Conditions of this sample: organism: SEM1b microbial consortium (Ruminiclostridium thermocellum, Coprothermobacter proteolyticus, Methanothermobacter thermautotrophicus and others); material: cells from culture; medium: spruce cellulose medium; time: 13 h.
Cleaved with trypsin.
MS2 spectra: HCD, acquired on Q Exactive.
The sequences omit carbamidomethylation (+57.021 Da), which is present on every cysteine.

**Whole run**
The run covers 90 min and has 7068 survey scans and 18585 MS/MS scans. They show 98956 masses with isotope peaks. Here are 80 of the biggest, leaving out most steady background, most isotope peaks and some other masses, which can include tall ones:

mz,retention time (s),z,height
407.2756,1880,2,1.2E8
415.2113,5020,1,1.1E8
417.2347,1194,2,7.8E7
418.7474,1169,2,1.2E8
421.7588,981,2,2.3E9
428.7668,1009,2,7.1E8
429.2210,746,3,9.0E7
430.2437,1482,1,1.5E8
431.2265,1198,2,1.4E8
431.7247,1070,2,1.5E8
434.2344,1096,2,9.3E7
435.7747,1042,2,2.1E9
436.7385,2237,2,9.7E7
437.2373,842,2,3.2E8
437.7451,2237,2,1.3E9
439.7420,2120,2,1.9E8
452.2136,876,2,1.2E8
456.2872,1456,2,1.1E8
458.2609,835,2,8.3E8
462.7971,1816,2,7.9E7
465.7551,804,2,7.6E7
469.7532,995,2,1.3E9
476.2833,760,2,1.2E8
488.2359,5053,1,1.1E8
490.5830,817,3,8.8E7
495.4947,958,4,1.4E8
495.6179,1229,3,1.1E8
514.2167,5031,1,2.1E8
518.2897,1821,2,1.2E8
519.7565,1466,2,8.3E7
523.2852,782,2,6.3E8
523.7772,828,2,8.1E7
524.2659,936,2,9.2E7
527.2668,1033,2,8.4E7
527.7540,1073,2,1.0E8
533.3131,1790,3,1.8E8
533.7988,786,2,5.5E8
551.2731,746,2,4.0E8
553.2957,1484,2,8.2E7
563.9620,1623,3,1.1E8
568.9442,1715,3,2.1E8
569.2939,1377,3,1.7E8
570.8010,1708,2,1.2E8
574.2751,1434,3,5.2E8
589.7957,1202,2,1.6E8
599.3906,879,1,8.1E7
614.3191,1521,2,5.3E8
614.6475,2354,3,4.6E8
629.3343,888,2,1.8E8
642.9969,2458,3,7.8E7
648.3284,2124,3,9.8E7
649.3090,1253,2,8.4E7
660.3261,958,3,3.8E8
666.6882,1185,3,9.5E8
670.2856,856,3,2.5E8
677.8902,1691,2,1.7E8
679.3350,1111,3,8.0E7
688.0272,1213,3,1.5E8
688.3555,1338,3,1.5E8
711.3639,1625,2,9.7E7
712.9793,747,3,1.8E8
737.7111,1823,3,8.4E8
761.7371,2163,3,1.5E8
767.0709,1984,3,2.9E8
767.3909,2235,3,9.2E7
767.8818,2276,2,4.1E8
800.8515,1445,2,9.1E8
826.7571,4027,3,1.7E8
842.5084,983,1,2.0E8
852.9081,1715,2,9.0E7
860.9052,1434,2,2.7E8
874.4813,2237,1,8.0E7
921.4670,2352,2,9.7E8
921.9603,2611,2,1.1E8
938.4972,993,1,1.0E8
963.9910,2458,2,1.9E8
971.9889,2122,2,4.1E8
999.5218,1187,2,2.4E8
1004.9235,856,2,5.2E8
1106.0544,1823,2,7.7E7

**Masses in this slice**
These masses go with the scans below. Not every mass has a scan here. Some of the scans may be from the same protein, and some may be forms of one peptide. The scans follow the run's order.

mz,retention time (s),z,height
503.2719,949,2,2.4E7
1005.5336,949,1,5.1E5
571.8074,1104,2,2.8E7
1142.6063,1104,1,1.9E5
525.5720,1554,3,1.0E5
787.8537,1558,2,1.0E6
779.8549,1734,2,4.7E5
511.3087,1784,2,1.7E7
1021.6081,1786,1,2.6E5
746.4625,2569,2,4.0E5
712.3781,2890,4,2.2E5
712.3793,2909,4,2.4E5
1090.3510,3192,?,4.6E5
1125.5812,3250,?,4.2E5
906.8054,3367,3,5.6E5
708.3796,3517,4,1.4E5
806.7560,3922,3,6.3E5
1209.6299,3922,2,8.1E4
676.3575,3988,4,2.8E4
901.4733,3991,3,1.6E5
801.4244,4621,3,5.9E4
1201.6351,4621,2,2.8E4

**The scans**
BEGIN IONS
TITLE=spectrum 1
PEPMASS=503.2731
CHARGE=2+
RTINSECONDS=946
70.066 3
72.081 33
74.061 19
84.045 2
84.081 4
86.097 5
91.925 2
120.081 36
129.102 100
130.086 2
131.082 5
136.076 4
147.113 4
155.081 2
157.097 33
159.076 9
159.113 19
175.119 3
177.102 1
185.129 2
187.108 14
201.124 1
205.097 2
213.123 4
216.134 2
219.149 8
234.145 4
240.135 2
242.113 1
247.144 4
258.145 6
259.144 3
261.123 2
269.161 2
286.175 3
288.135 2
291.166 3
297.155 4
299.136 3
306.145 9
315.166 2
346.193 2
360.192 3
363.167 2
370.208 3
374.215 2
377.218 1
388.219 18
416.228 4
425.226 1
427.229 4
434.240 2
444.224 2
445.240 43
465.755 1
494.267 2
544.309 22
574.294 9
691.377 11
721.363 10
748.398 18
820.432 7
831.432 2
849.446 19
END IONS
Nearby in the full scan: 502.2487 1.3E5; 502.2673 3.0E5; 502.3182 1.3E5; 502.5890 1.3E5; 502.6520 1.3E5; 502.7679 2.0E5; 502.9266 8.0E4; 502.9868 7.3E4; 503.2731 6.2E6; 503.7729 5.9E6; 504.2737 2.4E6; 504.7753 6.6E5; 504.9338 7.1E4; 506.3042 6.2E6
Assigned peaks: [(70.066, "imm P"), (72.081, "imm V"), (74.061, "imm T"), (84.081, "imm K-NH3"), (120.081, "imm F"), (129.102, "a2"), (130.086, "y1-NH3"), (131.082, "int. TG-CO"), (147.113, "y1"), (155.081, "int. GP"), (157.097, "b2"), (159.076, "int. TG"), (177.102, "int. GF-CO"), (201.124, "int. VT"), (205.097, "int. GF"), (216.134, "y2-H2O"), (219.149, "int. FV-CO"), (234.145, "y2"), (240.135, "b3-H2O"), (242.113, "int. PGS"), (247.144, "int. FV"), (258.145, "b3"), (288.135, "int. TGF-H2O"), (291.166, "y3"), (297.155, "b4-H2O"), (299.136, "int. GPGS"), (306.145, "int. TGF"), (315.166, "b4"), (346.193, "y7²⁺"), (370.208, "y4-H2O"), (388.219, "y4"), (425.226, "y9²⁺"), (427.229, "y5-H2O"), (444.224, "b5-H2O"), (445.240, "y5"), (465.755, "y10-H2O²⁺"), (494.267, "prec-H2O²⁺"), (544.309, "y6"), (691.377, "y7"), (748.398, "y8"), (831.432, "y9-H2O"), (849.446, "y9")]
Leading candidate: GVTGFVGPGSK
Confidence: 0.99
Source protein: Transcription termination/antitermination protein NusG (nusG, A3DIY9, Acetivibrio thermocellus)
Probable co-eluting peptide: SVVFAEAQR, 2+, precursor 503.77. Ions: y1 175.119, b2 187.108, b3 286.175, y3 374.215, y5 574.294, y6 721.363, y7 820.432

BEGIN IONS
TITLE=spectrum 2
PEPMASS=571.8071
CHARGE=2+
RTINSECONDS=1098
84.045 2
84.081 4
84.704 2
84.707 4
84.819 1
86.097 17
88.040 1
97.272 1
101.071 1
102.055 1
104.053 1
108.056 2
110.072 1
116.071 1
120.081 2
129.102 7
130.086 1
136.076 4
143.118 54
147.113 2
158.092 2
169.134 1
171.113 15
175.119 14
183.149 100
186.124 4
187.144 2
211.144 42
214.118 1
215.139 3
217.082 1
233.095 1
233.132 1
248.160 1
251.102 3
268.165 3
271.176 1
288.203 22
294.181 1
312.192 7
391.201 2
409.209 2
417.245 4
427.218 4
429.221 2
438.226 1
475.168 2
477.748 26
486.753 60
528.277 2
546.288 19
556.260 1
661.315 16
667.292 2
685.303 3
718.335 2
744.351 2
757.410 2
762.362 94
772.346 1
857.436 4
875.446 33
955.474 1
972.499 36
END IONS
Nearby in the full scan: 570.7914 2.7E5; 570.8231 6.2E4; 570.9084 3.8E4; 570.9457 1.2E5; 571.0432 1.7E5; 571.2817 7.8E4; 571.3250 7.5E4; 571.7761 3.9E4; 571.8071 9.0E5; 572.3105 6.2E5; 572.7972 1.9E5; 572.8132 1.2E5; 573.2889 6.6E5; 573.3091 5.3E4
Assigned peaks: [(84.045, "imm E-H2O"), (86.097, "imm L/I"), (88.040, "imm D"), (102.055, "imm E"), (143.118, "a2"), (158.092, "y1-NH3"), (171.113, "b2"), (175.119, "y1"), (183.149, "int. PL-CO"), (187.144, "int. LT-CO"), (211.144, "int. PL"), (215.139, "int. LT"), (217.082, "int. TD"), (268.165, "b3"), (271.176, "y2-NH3"), (288.203, "y2"), (294.181, "int. PLT-H2O"), (312.192, "int. PLT"), (417.245, "y3"), (427.218, "int. PLTD"), (429.221, "y7-H2O²⁺"), (438.226, "y7²⁺"), (475.168, "int. TDEE"), (477.748, "y8-H2O²⁺"), (486.753, "y8²⁺"), (528.277, "y4-H2O"), (546.288, "y4"), (556.260, "int. PLTDE"), (661.315, "y5"), (685.303, "int. PLTDEE"), (744.351, "y6-H2O"), (762.362, "y6"), (857.436, "y7-H2O"), (875.446, "y7"), (955.474, "y8-NH3"), (972.499, "y8")]
Leading candidate: AVPLTDEEIR
Confidence: 0.99
Source protein: Transcription termination/antitermination protein NusG (nusG, A3DIY9, Acetivibrio thermocellus)

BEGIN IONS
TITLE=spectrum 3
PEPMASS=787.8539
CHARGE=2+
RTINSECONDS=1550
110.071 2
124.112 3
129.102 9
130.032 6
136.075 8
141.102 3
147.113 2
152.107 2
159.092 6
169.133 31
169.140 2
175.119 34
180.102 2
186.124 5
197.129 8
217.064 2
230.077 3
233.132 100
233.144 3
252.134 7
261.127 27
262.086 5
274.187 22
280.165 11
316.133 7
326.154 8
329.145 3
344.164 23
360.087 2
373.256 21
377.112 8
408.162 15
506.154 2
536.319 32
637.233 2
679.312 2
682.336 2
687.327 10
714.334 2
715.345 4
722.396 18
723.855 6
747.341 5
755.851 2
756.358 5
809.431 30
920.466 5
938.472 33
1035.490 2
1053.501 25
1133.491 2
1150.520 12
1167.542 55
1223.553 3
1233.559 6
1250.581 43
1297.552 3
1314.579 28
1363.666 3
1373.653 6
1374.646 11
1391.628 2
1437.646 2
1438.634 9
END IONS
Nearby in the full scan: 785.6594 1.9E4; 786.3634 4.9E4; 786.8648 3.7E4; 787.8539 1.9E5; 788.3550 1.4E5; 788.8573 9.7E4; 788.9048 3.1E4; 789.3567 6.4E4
Assigned peaks: [(136.075, "imm Y"), (159.092, "imm W"), (175.119, "y1"), (197.129, "b2-CH4SO"), (230.077, "int. ND"), (233.132, "a2"), (261.127, "b2"), (262.086, "int. M[Oxidation]N"), (274.187, "y2"), (344.164, "b3-CH4SO"), (373.256, "y3"), (377.112, "int. M[Oxidation]ND"), (408.162, "b3"), (506.154, "int. M[Oxidation]NDE"), (536.319, "y4"), (637.233, "b5"), (682.336, "y11-CH4SO²⁺"), (714.334, "y11²⁺"), (722.396, "y5"), (755.851, "prec-CH4SO²⁺"), (809.431, "y6"), (920.466, "y7-H2O"), (938.472, "y7"), (1035.490, "y8-H2O"), (1053.501, "y8"), (1150.520, "y9-NH3"), (1167.542, "y9"), (1250.581, "y10-CH4SO"), (1297.552, "y10-NH3"), (1314.579, "y10"), (1363.666, "y11-CH4SO")]
Leading candidate: M[Oxidation]IM[Oxidation]NDESWYVVR
Confidence: 0.99
Source protein: Transcription termination/antitermination protein NusG (nusG, A3DIY9, Acetivibrio thermocellus)

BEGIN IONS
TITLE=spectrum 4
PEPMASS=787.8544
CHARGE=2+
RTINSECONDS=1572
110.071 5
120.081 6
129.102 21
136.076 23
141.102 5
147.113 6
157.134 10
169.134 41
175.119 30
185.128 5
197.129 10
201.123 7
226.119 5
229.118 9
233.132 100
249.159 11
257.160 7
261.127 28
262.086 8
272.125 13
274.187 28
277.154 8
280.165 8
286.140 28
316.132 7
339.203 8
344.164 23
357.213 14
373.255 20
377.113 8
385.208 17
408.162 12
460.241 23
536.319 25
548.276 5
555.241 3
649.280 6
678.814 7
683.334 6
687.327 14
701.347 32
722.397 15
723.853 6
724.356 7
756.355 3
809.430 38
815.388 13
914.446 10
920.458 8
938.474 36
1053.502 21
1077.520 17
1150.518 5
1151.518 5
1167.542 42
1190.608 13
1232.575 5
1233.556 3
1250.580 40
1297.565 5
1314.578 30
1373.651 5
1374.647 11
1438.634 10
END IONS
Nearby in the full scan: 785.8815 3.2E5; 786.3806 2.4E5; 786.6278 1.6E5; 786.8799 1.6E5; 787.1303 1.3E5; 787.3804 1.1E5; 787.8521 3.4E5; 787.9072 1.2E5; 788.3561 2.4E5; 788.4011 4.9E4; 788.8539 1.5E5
Same precursor as scan 3 and at about the same time. The peaks in common include scan 3's y3, y4, y5, y6, y7, y8, y9 and y10.
Assigned peaks: [(136.076, "imm Y"), (175.119, "y1"), (197.129, "b2-CH4SO"), (233.132, "a2"), (257.160, "y2-NH3"), (261.127, "b2"), (262.086, "int. M[Oxidation]N"), (274.187, "y2"), (344.164, "b3-CH4SO"), (373.255, "y3"), (377.113, "int. M[Oxidation]ND"), (408.162, "b3"), (536.319, "y4"), (649.280, "y10-NH3²⁺"), (722.397, "y5"), (809.430, "y6"), (920.458, "y7-H2O"), (938.474, "y7"), (1053.502, "y8"), (1150.518, "y9-NH3"), (1151.518, "y9-NH3 M+1"), (1167.542, "y9"), (1250.580, "y10-CH4SO"), (1314.578, "y10")]
Leading candidate: M[Oxidation]IM[Oxidation]NDESWYVVR
Confidence: 0.99
Source protein: Transcription termination/antitermination protein NusG (nusG, A3DIY9, Acetivibrio thermocellus)

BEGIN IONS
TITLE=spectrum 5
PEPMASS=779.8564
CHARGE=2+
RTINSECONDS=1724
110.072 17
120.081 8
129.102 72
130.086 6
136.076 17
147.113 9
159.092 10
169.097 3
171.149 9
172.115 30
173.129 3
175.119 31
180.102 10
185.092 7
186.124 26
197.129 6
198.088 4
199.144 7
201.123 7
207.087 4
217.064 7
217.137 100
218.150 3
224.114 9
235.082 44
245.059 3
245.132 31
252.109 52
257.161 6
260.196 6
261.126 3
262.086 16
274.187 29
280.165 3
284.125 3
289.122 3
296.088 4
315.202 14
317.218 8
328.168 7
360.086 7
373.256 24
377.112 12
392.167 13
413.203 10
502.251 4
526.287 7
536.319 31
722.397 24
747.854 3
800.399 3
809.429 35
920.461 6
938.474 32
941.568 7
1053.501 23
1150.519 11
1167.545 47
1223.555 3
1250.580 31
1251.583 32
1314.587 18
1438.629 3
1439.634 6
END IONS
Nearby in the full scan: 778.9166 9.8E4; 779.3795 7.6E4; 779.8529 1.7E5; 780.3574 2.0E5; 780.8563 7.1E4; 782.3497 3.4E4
Compared with scan 3, the neutral mass is about 15.99 Da lighter. The peaks in common include that scan's y3, y4, y5, y6, y7, y8, y9 and y10. Moved by the same mass: scan 3's b2 to 245.132, b3 to 392.167.
Assigned peaks: [(136.076, "imm Y"), (159.092, "imm W"), (171.149, "int. VV-CO"), (175.119, "y1"), (199.144, "int. VV"), (217.137, "a2"), (245.132, "b2"), (257.161, "y2-NH3"), (261.126, "int. IM[Oxidation]"), (262.086, "int. M[Oxidation]N"), (274.187, "y2"), (328.168, "b3-CH4SO"), (373.256, "y3"), (377.112, "int. M[Oxidation]ND"), (392.167, "b3"), (536.319, "y4"), (722.397, "y5"), (747.854, "prec-CH4SO²⁺"), (809.429, "y6"), (920.461, "y7-H2O"), (938.474, "y7"), (1053.501, "y8"), (1150.519, "y9-NH3"), (1167.545, "y9"), (1250.580, "y10-CH4SO"), (1251.583, "y10-CH4SO M+1"), (1314.587, "y10")]
Leading candidate: MIM[Oxidation]NDESWYVVR
Confidence: 0.99
Source protein: Transcription termination/antitermination protein NusG (nusG, A3DIY9, Acetivibrio thermocellus)

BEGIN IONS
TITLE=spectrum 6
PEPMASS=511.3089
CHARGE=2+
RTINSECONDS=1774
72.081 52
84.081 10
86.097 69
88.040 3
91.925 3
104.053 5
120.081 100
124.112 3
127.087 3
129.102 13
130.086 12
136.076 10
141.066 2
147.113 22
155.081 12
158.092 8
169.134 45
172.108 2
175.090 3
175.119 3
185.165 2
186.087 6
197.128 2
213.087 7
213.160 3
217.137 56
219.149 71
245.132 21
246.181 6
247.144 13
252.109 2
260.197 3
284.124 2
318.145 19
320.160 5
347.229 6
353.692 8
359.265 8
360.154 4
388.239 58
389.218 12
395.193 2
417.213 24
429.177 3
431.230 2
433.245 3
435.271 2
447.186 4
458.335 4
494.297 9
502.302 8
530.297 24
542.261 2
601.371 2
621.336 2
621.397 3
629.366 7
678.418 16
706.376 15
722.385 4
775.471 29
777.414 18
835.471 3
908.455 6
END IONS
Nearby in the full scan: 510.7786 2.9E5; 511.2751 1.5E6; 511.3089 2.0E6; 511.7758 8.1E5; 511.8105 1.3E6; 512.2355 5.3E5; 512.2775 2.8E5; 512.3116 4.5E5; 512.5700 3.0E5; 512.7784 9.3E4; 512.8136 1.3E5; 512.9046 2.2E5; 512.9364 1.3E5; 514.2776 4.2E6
Assigned peaks: [(72.081, "imm V"), (84.081, "imm K-NH3"), (86.097, "imm L/I"), (120.081, "imm F"), (127.087, "int. PG-CO"), (129.102, "y1-H2O"), (130.086, "y1-NH3"), (136.076, "imm Y"), (147.113, "y1"), (155.081, "int. PG"), (185.165, "int. VL-CO"), (213.160, "int. VL"), (219.149, "a2"), (246.181, "y2"), (247.144, "b2"), (318.145, "int. PGY"), (320.160, "int. GYV"), (359.265, "y3"), (388.239, "y7²⁺"), (417.213, "int. PGYV"), (433.245, "int. GYVL"), (458.335, "y4"), (502.302, "prec-H2O²⁺"), (530.297, "int. PGYVL"), (621.397, "y5"), (629.366, "int. PGYVLV"), (678.418, "y6"), (775.471, "y7")]
Leading candidate: VFPGYVLVK
Confidence: 0.99
Source protein: Transcription termination/antitermination protein NusG (nusG, A3DIY9, Acetivibrio thermocellus)

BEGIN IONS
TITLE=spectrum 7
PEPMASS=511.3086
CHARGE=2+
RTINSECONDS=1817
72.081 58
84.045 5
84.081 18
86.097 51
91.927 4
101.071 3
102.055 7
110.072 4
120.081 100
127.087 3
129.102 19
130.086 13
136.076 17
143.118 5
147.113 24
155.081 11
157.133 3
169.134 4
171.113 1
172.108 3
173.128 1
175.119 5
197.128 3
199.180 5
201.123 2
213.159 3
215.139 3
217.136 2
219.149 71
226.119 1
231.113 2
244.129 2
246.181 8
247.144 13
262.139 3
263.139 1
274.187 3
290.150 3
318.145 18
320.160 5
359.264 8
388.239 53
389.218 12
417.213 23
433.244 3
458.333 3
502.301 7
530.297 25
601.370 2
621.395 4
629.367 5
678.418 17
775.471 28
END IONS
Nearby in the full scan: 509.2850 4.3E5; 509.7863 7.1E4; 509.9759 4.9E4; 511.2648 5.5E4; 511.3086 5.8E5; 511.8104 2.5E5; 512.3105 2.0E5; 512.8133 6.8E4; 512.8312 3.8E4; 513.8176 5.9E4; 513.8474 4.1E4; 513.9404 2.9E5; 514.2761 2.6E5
Same precursor as scan 6. Shared peaks include scan 6's y1, y2, y3, y4, y5, y6, y7 and y7²⁺.
Assigned peaks: [(72.081, "imm V"), (84.081, "imm K-NH3"), (86.097, "imm L/I"), (120.081, "imm F"), (127.087, "int. PG-CO"), (129.102, "y1-H2O"), (130.086, "y1-NH3"), (136.076, "imm Y"), (147.113, "y1"), (155.081, "int. PG"), (213.159, "int. VL"), (219.149, "a2"), (246.181, "y2"), (247.144, "b2"), (263.139, "int. YV"), (318.145, "int. PGY"), (320.160, "int. GYV"), (359.264, "y3"), (388.239, "y7²⁺"), (417.213, "int. PGYV"), (433.244, "int. GYVL"), (458.333, "y4"), (502.301, "prec-H2O²⁺"), (530.297, "int. PGYVL"), (621.395, "y5"), (629.367, "int. PGYVLV"), (678.418, "y6"), (775.471, "y7")]
Leading candidate: VFPGYVLVK
Confidence: 0.99
Source protein: Transcription termination/antitermination protein NusG (nusG, A3DIY9, Acetivibrio thermocellus)

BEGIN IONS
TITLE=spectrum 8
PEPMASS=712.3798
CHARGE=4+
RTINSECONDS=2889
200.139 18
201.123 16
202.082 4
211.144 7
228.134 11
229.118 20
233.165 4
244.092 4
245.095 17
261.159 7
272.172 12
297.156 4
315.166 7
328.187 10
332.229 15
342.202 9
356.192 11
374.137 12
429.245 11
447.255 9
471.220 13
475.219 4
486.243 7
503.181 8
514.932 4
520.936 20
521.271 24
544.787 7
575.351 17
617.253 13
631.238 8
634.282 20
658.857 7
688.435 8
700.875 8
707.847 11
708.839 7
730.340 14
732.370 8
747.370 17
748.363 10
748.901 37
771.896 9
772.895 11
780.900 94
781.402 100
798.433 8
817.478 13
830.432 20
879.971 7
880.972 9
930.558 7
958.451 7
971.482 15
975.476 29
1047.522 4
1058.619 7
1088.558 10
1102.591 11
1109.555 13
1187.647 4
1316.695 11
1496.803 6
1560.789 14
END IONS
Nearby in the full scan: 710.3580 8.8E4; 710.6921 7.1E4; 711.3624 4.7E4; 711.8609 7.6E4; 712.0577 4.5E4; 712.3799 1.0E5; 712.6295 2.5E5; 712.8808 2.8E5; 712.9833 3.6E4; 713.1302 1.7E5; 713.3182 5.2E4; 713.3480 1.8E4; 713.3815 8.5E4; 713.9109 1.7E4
Assigned peaks: [(200.139, "a2"), (201.123, "int. LD-CO"), (228.134, "b2"), (229.118, "int. LD"), (244.092, "int. QD"), (245.095, "int. PM[Oxidation]"), (328.187, "int. DIV"), (332.229, "y3"), (342.202, "int. ILD"), (356.192, "b3"), (374.137, "int. PM[Oxidation]E"), (429.245, "y4-H2O"), (447.255, "y4"), (471.220, "b4"), (503.181, "int. PM[Oxidation]EE"), (520.936, "y13³⁺"), (521.271, "y13³⁺ M+1"), (575.351, "y5"), (617.253, "b5-NH3"), (631.238, "int. PM[Oxidation]EEQ"), (634.282, "b5"), (658.857, "y11²⁺"), (688.435, "y6"), (730.340, "b6-NH3"), (732.370, "y12²⁺"), (747.370, "b6"), (748.901, "y13-CH4SO²⁺"), (771.896, "y13-H2O²⁺"), (780.900, "y13²⁺"), (781.402, "y13²⁺ M+1"), (798.433, "y14-CH4SO²⁺"), (817.478, "y7"), (830.432, "y14²⁺"), (879.971, "y15²⁺"), (930.558, "y8"), (958.451, "b8-NH3"), (975.476, "b8"), (1058.619, "y9"), (1088.558, "b9"), (1316.695, "y11"), (1496.803, "y13-CH4SO"), (1560.789, "y13")]
Leading candidate: NLQDYILDIVVPM[Oxidation]EEQIEIKDGKK
Confidence: 0.99
Source protein: Transcription termination/antitermination protein NusG (nusG, A3DIY9, Acetivibrio thermocellus)

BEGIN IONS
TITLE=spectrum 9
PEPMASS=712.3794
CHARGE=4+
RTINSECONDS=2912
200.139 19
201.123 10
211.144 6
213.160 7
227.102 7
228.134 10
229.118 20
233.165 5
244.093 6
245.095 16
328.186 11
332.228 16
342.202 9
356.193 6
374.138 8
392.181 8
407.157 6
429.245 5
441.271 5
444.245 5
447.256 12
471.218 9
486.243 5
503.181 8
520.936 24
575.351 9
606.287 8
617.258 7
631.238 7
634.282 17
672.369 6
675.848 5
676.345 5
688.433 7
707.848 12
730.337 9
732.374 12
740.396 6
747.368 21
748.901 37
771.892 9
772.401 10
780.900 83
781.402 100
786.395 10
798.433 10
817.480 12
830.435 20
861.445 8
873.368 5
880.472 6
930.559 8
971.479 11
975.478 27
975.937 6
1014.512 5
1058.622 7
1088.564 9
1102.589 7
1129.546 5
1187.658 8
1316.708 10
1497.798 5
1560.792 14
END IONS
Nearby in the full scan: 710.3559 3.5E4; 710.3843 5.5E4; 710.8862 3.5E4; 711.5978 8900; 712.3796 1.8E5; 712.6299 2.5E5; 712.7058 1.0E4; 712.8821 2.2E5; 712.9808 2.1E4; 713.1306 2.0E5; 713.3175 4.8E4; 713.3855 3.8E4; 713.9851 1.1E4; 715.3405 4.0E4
The same precursor as scan 8 and at about the same time. The peaks in common include that scan's y8, y9, y11, y12²⁺, y13, y13²⁺, y13³⁺ and y14²⁺.
Assigned peaks: [(200.139, "a2"), (201.123, "int. LD-CO"), (213.160, "int. IV"), (228.134, "b2"), (229.118, "int. LD"), (244.093, "int. QD"), (245.095, "int. PM[Oxidation]"), (328.186, "int. DIV"), (332.228, "y3"), (342.202, "int. ILD"), (356.193, "b3"), (374.138, "int. PM[Oxidation]E"), (392.181, "int. DYI"), (407.157, "int. QDY"), (429.245, "y4-H2O"), (441.271, "int. LDIV"), (447.256, "y4"), (471.218, "b4"), (503.181, "int. PM[Oxidation]EE"), (520.936, "y13³⁺"), (575.351, "y5"), (606.287, "a5"), (617.258, "b5-NH3"), (631.238, "int. PM[Oxidation]EEQ"), (634.282, "b5"), (688.433, "y6"), (730.337, "b6-NH3"), (732.374, "y12²⁺"), (747.368, "b6"), (748.901, "y13-CH4SO²⁺"), (771.892, "y13-H2O²⁺"), (772.401, "y13-H2O²⁺ M+1"), (780.900, "y13²⁺"), (781.402, "y13²⁺ M+1"), (798.433, "y14-CH4SO²⁺"), (817.480, "y7"), (830.435, "y14²⁺"), (930.559, "y8"), (975.478, "b8"), (1058.622, "y9"), (1088.564, "b9"), (1187.658, "y10"), (1316.708, "y11"), (1560.792, "y13")]
Leading candidate: NLQDYILDIVVPM[Oxidation]EEQIEIKDGKK
Confidence: 0.99
Source protein: Transcription termination/antitermination protein NusG (nusG, A3DIY9, Acetivibrio thermocellus)

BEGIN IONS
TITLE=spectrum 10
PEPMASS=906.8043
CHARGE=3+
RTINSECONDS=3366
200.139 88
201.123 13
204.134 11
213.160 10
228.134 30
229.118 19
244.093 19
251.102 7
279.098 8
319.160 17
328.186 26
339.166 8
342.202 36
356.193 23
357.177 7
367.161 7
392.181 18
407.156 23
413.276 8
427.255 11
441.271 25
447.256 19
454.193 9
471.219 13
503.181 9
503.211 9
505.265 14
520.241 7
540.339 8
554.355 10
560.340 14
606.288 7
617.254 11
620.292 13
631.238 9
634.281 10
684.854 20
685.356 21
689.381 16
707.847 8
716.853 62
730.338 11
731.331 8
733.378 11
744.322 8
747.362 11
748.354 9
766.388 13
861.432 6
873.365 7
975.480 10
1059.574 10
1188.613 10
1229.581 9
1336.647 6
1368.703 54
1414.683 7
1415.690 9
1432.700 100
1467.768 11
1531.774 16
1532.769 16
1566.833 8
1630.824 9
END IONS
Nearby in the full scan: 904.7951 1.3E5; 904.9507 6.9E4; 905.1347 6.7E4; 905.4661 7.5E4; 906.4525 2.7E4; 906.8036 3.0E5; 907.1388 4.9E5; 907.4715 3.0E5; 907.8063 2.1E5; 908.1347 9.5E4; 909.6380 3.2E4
Against scan 9, the neutral mass is about 128.10 Da lighter. The peaks in common include scan 9's b2, b3, b4, b5, b6 and b8. Shifted by that mass: scan 9's y3 to 204.134 (y2 here), y4 to 319.160 (y3 here), y5 to 447.256 (y4 here), y6 to 560.340 (y5 here), y7 to 689.381 (y6 here).
Assigned peaks: [(200.139, "a2"), (201.123, "int. LD-CO"), (204.134, "y2"), (213.160, "int. IV"), (228.134, "b2"), (229.118, "int. LD"), (244.093, "int. QD"), (251.102, "int. DY-CO"), (279.098, "int. DY"), (319.160, "y3"), (328.186, "int. DIV"), (339.166, "b3-NH3"), (342.202, "int. ILD"), (356.193, "b3"), (357.177, "int. LQD"), (392.181, "int. DYI"), (407.156, "int. QDY"), (427.255, "int. DIVV"), (441.271, "int. LDIV"), (447.256, "y4"), (454.193, "b4-NH3"), (471.219, "b4"), (503.181, "int. PM[Oxidation]EE"), (505.265, "int. DYIL"), (520.241, "int. LQDY"), (560.340, "y5"), (606.288, "a5"), (617.254, "b5-NH3"), (631.238, "int. PM[Oxidation]EEQ"), (634.281, "b5"), (684.854, "y12-CH4SO²⁺"), (685.356, "y12-CH4SO²⁺ M+1"), (689.381, "y6"), (707.847, "y12-H2O²⁺"), (716.853, "y12²⁺"), (730.338, "b6-NH3"), (744.322, "int. PM[Oxidation]EEQI"), (747.362, "b6"), (766.388, "y13²⁺"), (975.480, "b8"), (1059.574, "y9"), (1188.613, "y10"), (1368.703, "y12-CH4SO"), (1414.683, "y12-H2O"), (1415.690, "y12-H2O M+1"), (1432.700, "y12"), (1467.768, "y13-CH4SO"), (1531.774, "y13"), (1532.769, "y13 M+1"), (1566.833, "y14-CH4SO"), (1630.824, "y14")]
Leading candidate: NLQDYILDIVVPM[Oxidation]EEQIEIKDGK
Confidence: 0.99
Source protein: Transcription termination/antitermination protein NusG (nusG, A3DIY9, Acetivibrio thermocellus)

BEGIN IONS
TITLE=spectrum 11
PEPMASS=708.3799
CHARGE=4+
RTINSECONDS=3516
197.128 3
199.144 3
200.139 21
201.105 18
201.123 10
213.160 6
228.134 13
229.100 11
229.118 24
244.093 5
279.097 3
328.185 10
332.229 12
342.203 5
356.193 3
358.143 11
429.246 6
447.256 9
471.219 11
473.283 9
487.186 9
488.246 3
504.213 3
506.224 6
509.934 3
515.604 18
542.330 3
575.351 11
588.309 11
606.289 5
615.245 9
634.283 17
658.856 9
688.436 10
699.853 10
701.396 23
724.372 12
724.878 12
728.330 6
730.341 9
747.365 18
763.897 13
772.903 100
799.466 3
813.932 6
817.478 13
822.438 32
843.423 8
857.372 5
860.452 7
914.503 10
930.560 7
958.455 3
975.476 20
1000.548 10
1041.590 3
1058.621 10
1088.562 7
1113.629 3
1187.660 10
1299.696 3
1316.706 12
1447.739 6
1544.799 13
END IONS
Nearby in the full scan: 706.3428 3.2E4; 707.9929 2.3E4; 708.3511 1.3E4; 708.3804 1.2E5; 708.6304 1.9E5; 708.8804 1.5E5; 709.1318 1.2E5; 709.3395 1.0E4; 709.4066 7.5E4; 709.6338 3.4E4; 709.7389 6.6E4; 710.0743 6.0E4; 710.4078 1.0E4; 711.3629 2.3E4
Relative to scan 9, the neutral mass is about 16.00 Da lighter. Recurring here: that scan's y4, y5, y6, y7, y8, y9, y10 and y11. Shifted by that mass, divided by the ion's charge: that scan's y12²⁺ to 724.372, y13 to 1544.799, y13²⁺ to 772.903, y13³⁺ to 515.604, y14²⁺ to 822.438.
Assigned peaks: [(197.128, "int. VP"), (199.144, "int. VV"), (200.139, "a2"), (201.105, "int. PM-CO"), (201.123, "int. LD-CO"), (213.160, "int. IV"), (228.134, "b2"), (229.100, "int. PM"), (229.118, "int. LD"), (244.093, "int. QD"), (279.097, "int. DY"), (328.185, "int. DIV"), (332.229, "y3"), (342.203, "int. ILD"), (356.193, "b3"), (358.143, "int. PME"), (429.246, "y4-H2O"), (447.256, "y4"), (471.219, "b4"), (487.186, "int. PMEE"), (515.604, "y13³⁺"), (575.351, "y5"), (606.289, "a5"), (615.245, "int. PMEEQ"), (634.283, "b5"), (658.856, "y11²⁺"), (688.436, "y6"), (724.372, "y12²⁺"), (724.878, "y12²⁺ M+1"), (728.330, "int. PMEEQI"), (730.341, "b6-NH3"), (747.365, "b6"), (763.897, "y13-H2O²⁺"), (772.903, "y13²⁺"), (799.466, "y7-H2O"), (813.932, "y14-NH3²⁺"), (817.478, "y7"), (822.438, "y14²⁺"), (843.423, "b7-NH3"), (860.452, "b7"), (930.560, "y8"), (958.455, "b8-NH3"), (975.476, "b8"), (1041.590, "y9-NH3"), (1058.621, "y9"), (1088.562, "b9"), (1187.660, "y10"), (1316.706, "y11"), (1447.739, "y12"), (1544.799, "y13")]
Leading candidate: NLQDYILDIVVPMEEQIEIKDGKK
Confidence: 0.99
Source protein: Transcription termination/antitermination protein NusG (nusG, A3DIY9, Acetivibrio thermocellus)

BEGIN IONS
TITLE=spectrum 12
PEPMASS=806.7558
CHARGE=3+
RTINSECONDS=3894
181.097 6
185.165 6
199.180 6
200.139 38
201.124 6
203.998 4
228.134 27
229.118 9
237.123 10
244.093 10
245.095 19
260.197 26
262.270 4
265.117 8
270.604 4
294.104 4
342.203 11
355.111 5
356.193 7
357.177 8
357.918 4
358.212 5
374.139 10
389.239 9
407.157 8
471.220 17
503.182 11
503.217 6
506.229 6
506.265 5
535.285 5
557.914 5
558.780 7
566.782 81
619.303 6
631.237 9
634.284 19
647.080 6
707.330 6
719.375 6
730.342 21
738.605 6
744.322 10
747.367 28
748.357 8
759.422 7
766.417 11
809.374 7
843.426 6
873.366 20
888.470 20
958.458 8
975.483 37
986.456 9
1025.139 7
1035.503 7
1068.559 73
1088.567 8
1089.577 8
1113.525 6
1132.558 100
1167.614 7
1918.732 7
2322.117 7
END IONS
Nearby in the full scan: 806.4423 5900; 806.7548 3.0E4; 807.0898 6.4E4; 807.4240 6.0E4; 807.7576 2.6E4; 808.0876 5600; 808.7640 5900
Compared with scan 10, the neutral mass is about 300.15 Da lighter. Recurring here: that scan's b2, b3, b4, b5, b6 and b8. Shifted by that mass: that scan's y5 to 260.197 (y2 here), y6 to 389.239 (y3 here), y9 to 759.422 (y6 here), y10 to 888.470 (y7 here), y12 to 1132.558 (y9 here).
Assigned peaks: [(200.139, "a2"), (201.124, "int. LD-CO"), (228.134, "b2"), (229.118, "int. LD"), (244.093, "int. QD"), (245.095, "int. PM[Oxidation]"), (260.197, "y2"), (342.203, "int. ILD"), (356.193, "b3"), (357.177, "int. LQD"), (374.139, "int. PM[Oxidation]E"), (389.239, "y3"), (407.157, "int. QDY"), (471.220, "b4"), (503.182, "int. PM[Oxidation]EE"), (566.782, "y9²⁺"), (631.237, "int. PM[Oxidation]EEQ"), (634.284, "b5"), (719.375, "a6"), (730.342, "b6-NH3"), (744.322, "int. PM[Oxidation]EEQI"), (747.367, "b6"), (759.422, "y6"), (843.426, "b7-NH3"), (888.470, "y7"), (958.458, "b8-NH3"), (975.483, "b8"), (1035.503, "y8"), (1068.559, "y9-CH4SO"), (1088.567, "b9"), (1089.577, "b9 M+1"), (1132.558, "y9")]
Leading candidate: NLQDYILDIVVPM[Oxidation]EEQIEIK
Confidence: 0.99
Source protein: Transcription termination/antitermination protein NusG (nusG, A3DIY9, Acetivibrio thermocellus)

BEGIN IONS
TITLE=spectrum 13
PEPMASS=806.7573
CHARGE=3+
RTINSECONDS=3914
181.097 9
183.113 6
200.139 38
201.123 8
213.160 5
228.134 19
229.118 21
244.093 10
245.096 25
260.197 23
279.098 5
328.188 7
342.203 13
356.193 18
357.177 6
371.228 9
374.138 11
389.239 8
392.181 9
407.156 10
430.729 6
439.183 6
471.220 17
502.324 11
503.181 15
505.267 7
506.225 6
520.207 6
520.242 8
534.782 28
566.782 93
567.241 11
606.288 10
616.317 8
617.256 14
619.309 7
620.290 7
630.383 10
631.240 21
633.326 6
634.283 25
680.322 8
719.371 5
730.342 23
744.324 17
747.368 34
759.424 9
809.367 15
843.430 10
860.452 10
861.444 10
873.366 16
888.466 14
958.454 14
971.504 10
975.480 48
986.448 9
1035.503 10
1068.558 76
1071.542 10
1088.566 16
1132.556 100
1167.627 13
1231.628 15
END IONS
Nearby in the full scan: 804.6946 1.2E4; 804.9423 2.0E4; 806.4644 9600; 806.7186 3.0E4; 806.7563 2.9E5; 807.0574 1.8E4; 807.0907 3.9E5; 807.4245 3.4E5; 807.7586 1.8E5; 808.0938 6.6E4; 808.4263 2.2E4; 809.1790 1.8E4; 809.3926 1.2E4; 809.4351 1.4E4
The same precursor as scan 12 and at about the same time. The peaks in common include scan 12's b9, y2, y3, y6, y7, y8, y9 and y9²⁺.
Assigned peaks: [(200.139, "a2"), (201.123, "int. LD-CO"), (213.160, "int. IV"), (228.134, "b2"), (229.118, "int. LD"), (244.093, "int. QD"), (245.096, "int. PM[Oxidation]"), (260.197, "y2"), (279.098, "int. DY"), (328.188, "int. DIV"), (342.203, "int. ILD"), (356.193, "b3"), (357.177, "int. LQD"), (371.228, "y3-H2O"), (374.138, "int. PM[Oxidation]E"), (389.239, "y3"), (392.181, "int. DYI"), (407.156, "int. QDY"), (471.220, "b4"), (502.324, "y4"), (503.181, "int. PM[Oxidation]EE"), (505.267, "int. DYIL"), (520.242, "int. LQDY"), (534.782, "y9-CH4SO²⁺"), (566.782, "y9²⁺"), (606.288, "a5"), (616.317, "y10²⁺"), (617.256, "b5-NH3"), (630.383, "y5"), (631.240, "int. PM[Oxidation]EEQ"), (634.283, "b5"), (719.371, "a6"), (730.342, "b6-NH3"), (744.324, "int. PM[Oxidation]EEQI"), (747.368, "b6"), (759.424, "y6"), (843.430, "b7-NH3"), (860.452, "b7"), (888.466, "y7"), (958.454, "b8-NH3"), (971.504, "y8-CH4SO"), (975.480, "b8"), (1035.503, "y8"), (1068.558, "y9-CH4SO"), (1071.542, "b9-NH3"), (1088.566, "b9"), (1132.556, "y9"), (1167.627, "y10-CH4SO"), (1231.628, "y10")]
Leading candidate: NLQDYILDIVVPM[Oxidation]EEQIEIK
Confidence: 0.99
Source protein: Transcription termination/antitermination protein NusG (nusG, A3DIY9, Acetivibrio thermocellus)

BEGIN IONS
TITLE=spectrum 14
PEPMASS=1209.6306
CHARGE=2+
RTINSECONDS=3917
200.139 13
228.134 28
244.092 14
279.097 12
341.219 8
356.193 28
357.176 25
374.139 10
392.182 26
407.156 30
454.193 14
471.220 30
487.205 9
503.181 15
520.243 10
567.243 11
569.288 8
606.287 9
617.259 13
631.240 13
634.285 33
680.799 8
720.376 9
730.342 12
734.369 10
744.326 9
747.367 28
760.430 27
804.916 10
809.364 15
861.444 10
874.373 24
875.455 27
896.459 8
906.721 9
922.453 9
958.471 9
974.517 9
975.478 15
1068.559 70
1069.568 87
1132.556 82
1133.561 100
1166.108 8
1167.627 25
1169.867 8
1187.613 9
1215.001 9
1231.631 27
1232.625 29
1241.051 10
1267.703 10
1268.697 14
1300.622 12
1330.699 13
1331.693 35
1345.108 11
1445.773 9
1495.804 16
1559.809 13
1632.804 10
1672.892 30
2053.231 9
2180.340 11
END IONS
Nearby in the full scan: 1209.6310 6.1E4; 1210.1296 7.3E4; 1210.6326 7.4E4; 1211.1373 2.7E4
Same neutral mass as scan 12, at another charge and at about the same time. Shared peaks include that scan's b2, b3, b4, b5, b6, b8 and y9.
Assigned peaks: [(200.139, "a2"), (228.134, "b2"), (356.193, "b3"), (357.176, "int. LQD"), (374.139, "int. PM[Oxidation]E"), (392.182, "int. DYI"), (407.156, "int. QDY"), (454.193, "b4-NH3"), (471.220, "b4"), (503.181, "int. PM[Oxidation]EE"), (520.243, "int. LQDY"), (606.287, "a5"), (617.259, "b5-NH3"), (631.240, "int. PM[Oxidation]EEQ"), (634.285, "b5"), (730.342, "b6-NH3"), (744.326, "int. PM[Oxidation]EEQI"), (747.367, "b6"), (974.517, "y16²⁺"), (975.478, "b8"), (1068.559, "y9-CH4SO"), (1069.568, "y9-CH4SO M+1"), (1132.556, "y9"), (1133.561, "y9 M+1"), (1167.627, "y10-CH4SO"), (1231.631, "y10"), (1232.625, "y10 M+1"), (1268.697, "b11-H2O"), (1330.699, "y11")]
Leading candidate: NLQDYILDIVVPM[Oxidation]EEQIEIK
Confidence: 0.90
Source protein: Transcription termination/antitermination protein NusG (nusG, A3DIY9, Acetivibrio thermocellus)

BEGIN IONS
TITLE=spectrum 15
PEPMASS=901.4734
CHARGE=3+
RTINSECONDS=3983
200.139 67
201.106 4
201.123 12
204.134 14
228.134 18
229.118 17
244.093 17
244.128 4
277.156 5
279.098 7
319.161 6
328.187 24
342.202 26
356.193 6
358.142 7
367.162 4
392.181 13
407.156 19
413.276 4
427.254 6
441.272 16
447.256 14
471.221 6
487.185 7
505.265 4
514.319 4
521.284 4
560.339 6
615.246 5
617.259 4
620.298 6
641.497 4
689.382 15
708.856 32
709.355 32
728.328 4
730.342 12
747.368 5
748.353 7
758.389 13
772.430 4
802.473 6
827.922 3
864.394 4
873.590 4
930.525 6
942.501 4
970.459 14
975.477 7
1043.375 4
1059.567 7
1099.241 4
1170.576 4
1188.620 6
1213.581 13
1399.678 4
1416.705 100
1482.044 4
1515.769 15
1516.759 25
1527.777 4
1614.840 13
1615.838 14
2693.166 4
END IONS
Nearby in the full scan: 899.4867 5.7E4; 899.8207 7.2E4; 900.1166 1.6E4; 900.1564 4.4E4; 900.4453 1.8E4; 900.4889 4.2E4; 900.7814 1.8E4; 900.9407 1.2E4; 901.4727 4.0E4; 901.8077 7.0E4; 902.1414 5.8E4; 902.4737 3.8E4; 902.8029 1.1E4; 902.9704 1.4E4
Relative to scan 10, the neutral mass is about 15.99 Da lighter. Shared peaks include that scan's b8, y2, y3, y4, y5, y6, y9 and y10. Shifted by that mass, divided by the ion's charge: that scan's y12 to 1416.705, y12²⁺ to 708.856, y13 to 1515.769, y13²⁺ to 758.389, y14 to 1614.840.
Assigned peaks: [(200.139, "a2"), (201.123, "int. LD-CO"), (204.134, "y2"), (228.134, "b2"), (229.118, "int. LD"), (244.093, "int. QD"), (244.128, "int. KD"), (277.156, "int. YI"), (279.098, "int. DY"), (319.161, "y3"), (328.187, "int. DIV"), (342.202, "int. ILD"), (356.193, "b3"), (358.142, "int. PME"), (392.181, "int. DYI"), (407.156, "int. QDY"), (427.254, "int. DIVV"), (441.272, "int. LDIV"), (447.256, "y4"), (471.221, "b4"), (487.185, "int. PMEE"), (505.265, "int. DYIL"), (521.284, "y9-H2O²⁺"), (560.339, "y5"), (615.246, "int. PMEEQ"), (617.259, "b5-NH3"), (689.382, "y6"), (708.856, "y12²⁺"), (709.355, "y12²⁺ M+1"), (728.328, "int. PMEEQI"), (730.342, "b6-NH3"), (747.368, "b6"), (758.389, "y13²⁺"), (802.473, "y7"), (930.525, "y8"), (975.477, "b8"), (1059.567, "y9"), (1188.620, "y10"), (1399.678, "y12-NH3"), (1416.705, "y12"), (1515.769, "y13"), (1614.840, "y14"), (1615.838, "y14 M+1")]
Leading candidate: NLQDYILDIVVPMEEQIEIKDGK
Confidence: 0.99
Source protein: Transcription termination/antitermination protein NusG (nusG, A3DIY9, Acetivibrio thermocellus)

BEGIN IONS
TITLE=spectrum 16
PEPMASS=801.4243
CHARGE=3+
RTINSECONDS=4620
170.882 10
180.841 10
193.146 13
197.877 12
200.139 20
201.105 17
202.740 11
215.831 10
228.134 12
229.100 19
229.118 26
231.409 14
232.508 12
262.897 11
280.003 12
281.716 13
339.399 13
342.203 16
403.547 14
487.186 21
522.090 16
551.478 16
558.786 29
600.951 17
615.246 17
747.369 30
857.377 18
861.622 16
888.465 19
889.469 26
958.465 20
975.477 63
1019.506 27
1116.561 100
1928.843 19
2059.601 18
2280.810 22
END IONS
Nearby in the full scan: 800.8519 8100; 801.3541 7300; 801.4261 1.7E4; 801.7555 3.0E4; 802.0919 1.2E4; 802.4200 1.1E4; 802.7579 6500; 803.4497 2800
Against scan 12, this peptide measures about 15.99 Da lighter. Recurring here: scan 12's b2, b6, b8 and y7. Shifted by that mass, divided by the ion's charge: that scan's y8 to 1019.506, y9 to 1116.561, y9²⁺ to 558.786.
Assigned peaks: [(200.139, "a2"), (201.105, "int. PM-CO"), (228.134, "b2"), (229.100, "int. PM"), (229.118, "int. LD"), (342.203, "int. ILD"), (487.186, "int. PMEE"), (558.786, "y9²⁺"), (615.246, "int. PMEEQ"), (747.369, "b6"), (888.465, "y7"), (975.477, "b8"), (1019.506, "y8"), (1116.561, "y9")]
Leading candidate: NLQDYILDIVVPMEEQIEIK
Confidence: 0.90
Source protein: Transcription termination/antitermination protein NusG (nusG, A3DIY9, Acetivibrio thermocellus)

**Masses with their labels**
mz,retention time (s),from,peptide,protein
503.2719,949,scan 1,GVTGFVGPGSK,nusG
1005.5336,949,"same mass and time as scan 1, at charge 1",GVTGFVGPGSK,nusG
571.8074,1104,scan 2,AVPLTDEEIR,nusG
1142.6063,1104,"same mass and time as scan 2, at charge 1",AVPLTDEEIR,nusG
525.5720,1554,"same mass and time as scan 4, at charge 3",M[Oxidation]IM[Oxidation]NDESWYVVR,nusG
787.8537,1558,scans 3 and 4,M[Oxidation]IM[Oxidation]NDESWYVVR,nusG
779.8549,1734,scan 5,MIM[Oxidation]NDESWYVVR,nusG
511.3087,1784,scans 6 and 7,VFPGYVLVK,nusG
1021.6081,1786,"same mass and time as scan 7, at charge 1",VFPGYVLVK,nusG
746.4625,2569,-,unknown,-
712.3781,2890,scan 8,NLQDYILDIVVPM[Oxidation]EEQIEIKDGKK,nusG
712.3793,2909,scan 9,NLQDYILDIVVPM[Oxidation]EEQIEIKDGKK,nusG
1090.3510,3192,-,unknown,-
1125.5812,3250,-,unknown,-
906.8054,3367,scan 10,NLQDYILDIVVPM[Oxidation]EEQIEIKDGK,nusG
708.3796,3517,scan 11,NLQDYILDIVVPMEEQIEIKDGKK,nusG
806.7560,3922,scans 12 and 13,NLQDYILDIVVPM[Oxidation]EEQIEIK,nusG
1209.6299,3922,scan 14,NLQDYILDIVVPM[Oxidation]EEQIEIK,nusG
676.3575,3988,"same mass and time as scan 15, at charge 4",NLQDYILDIVVPMEEQIEIKDGK,nusG
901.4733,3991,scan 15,NLQDYILDIVVPMEEQIEIKDGK,nusG
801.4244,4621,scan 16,NLQDYILDIVVPMEEQIEIK,nusG
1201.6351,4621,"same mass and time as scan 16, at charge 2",NLQDYILDIVVPMEEQIEIK,nusG

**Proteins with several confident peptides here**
- Scans 1, 2, 3, 4, 5, 6, 7, 8, 9, 10, 11, 12, 13, 14, 15 and 16: 7 peptides of Transcription termination/antitermination protein NusG (nusG, A3DIY9, Acetivibrio thermocellus). These scans cover residues 37-60, 67-87 and 91-111 of its 177 residues.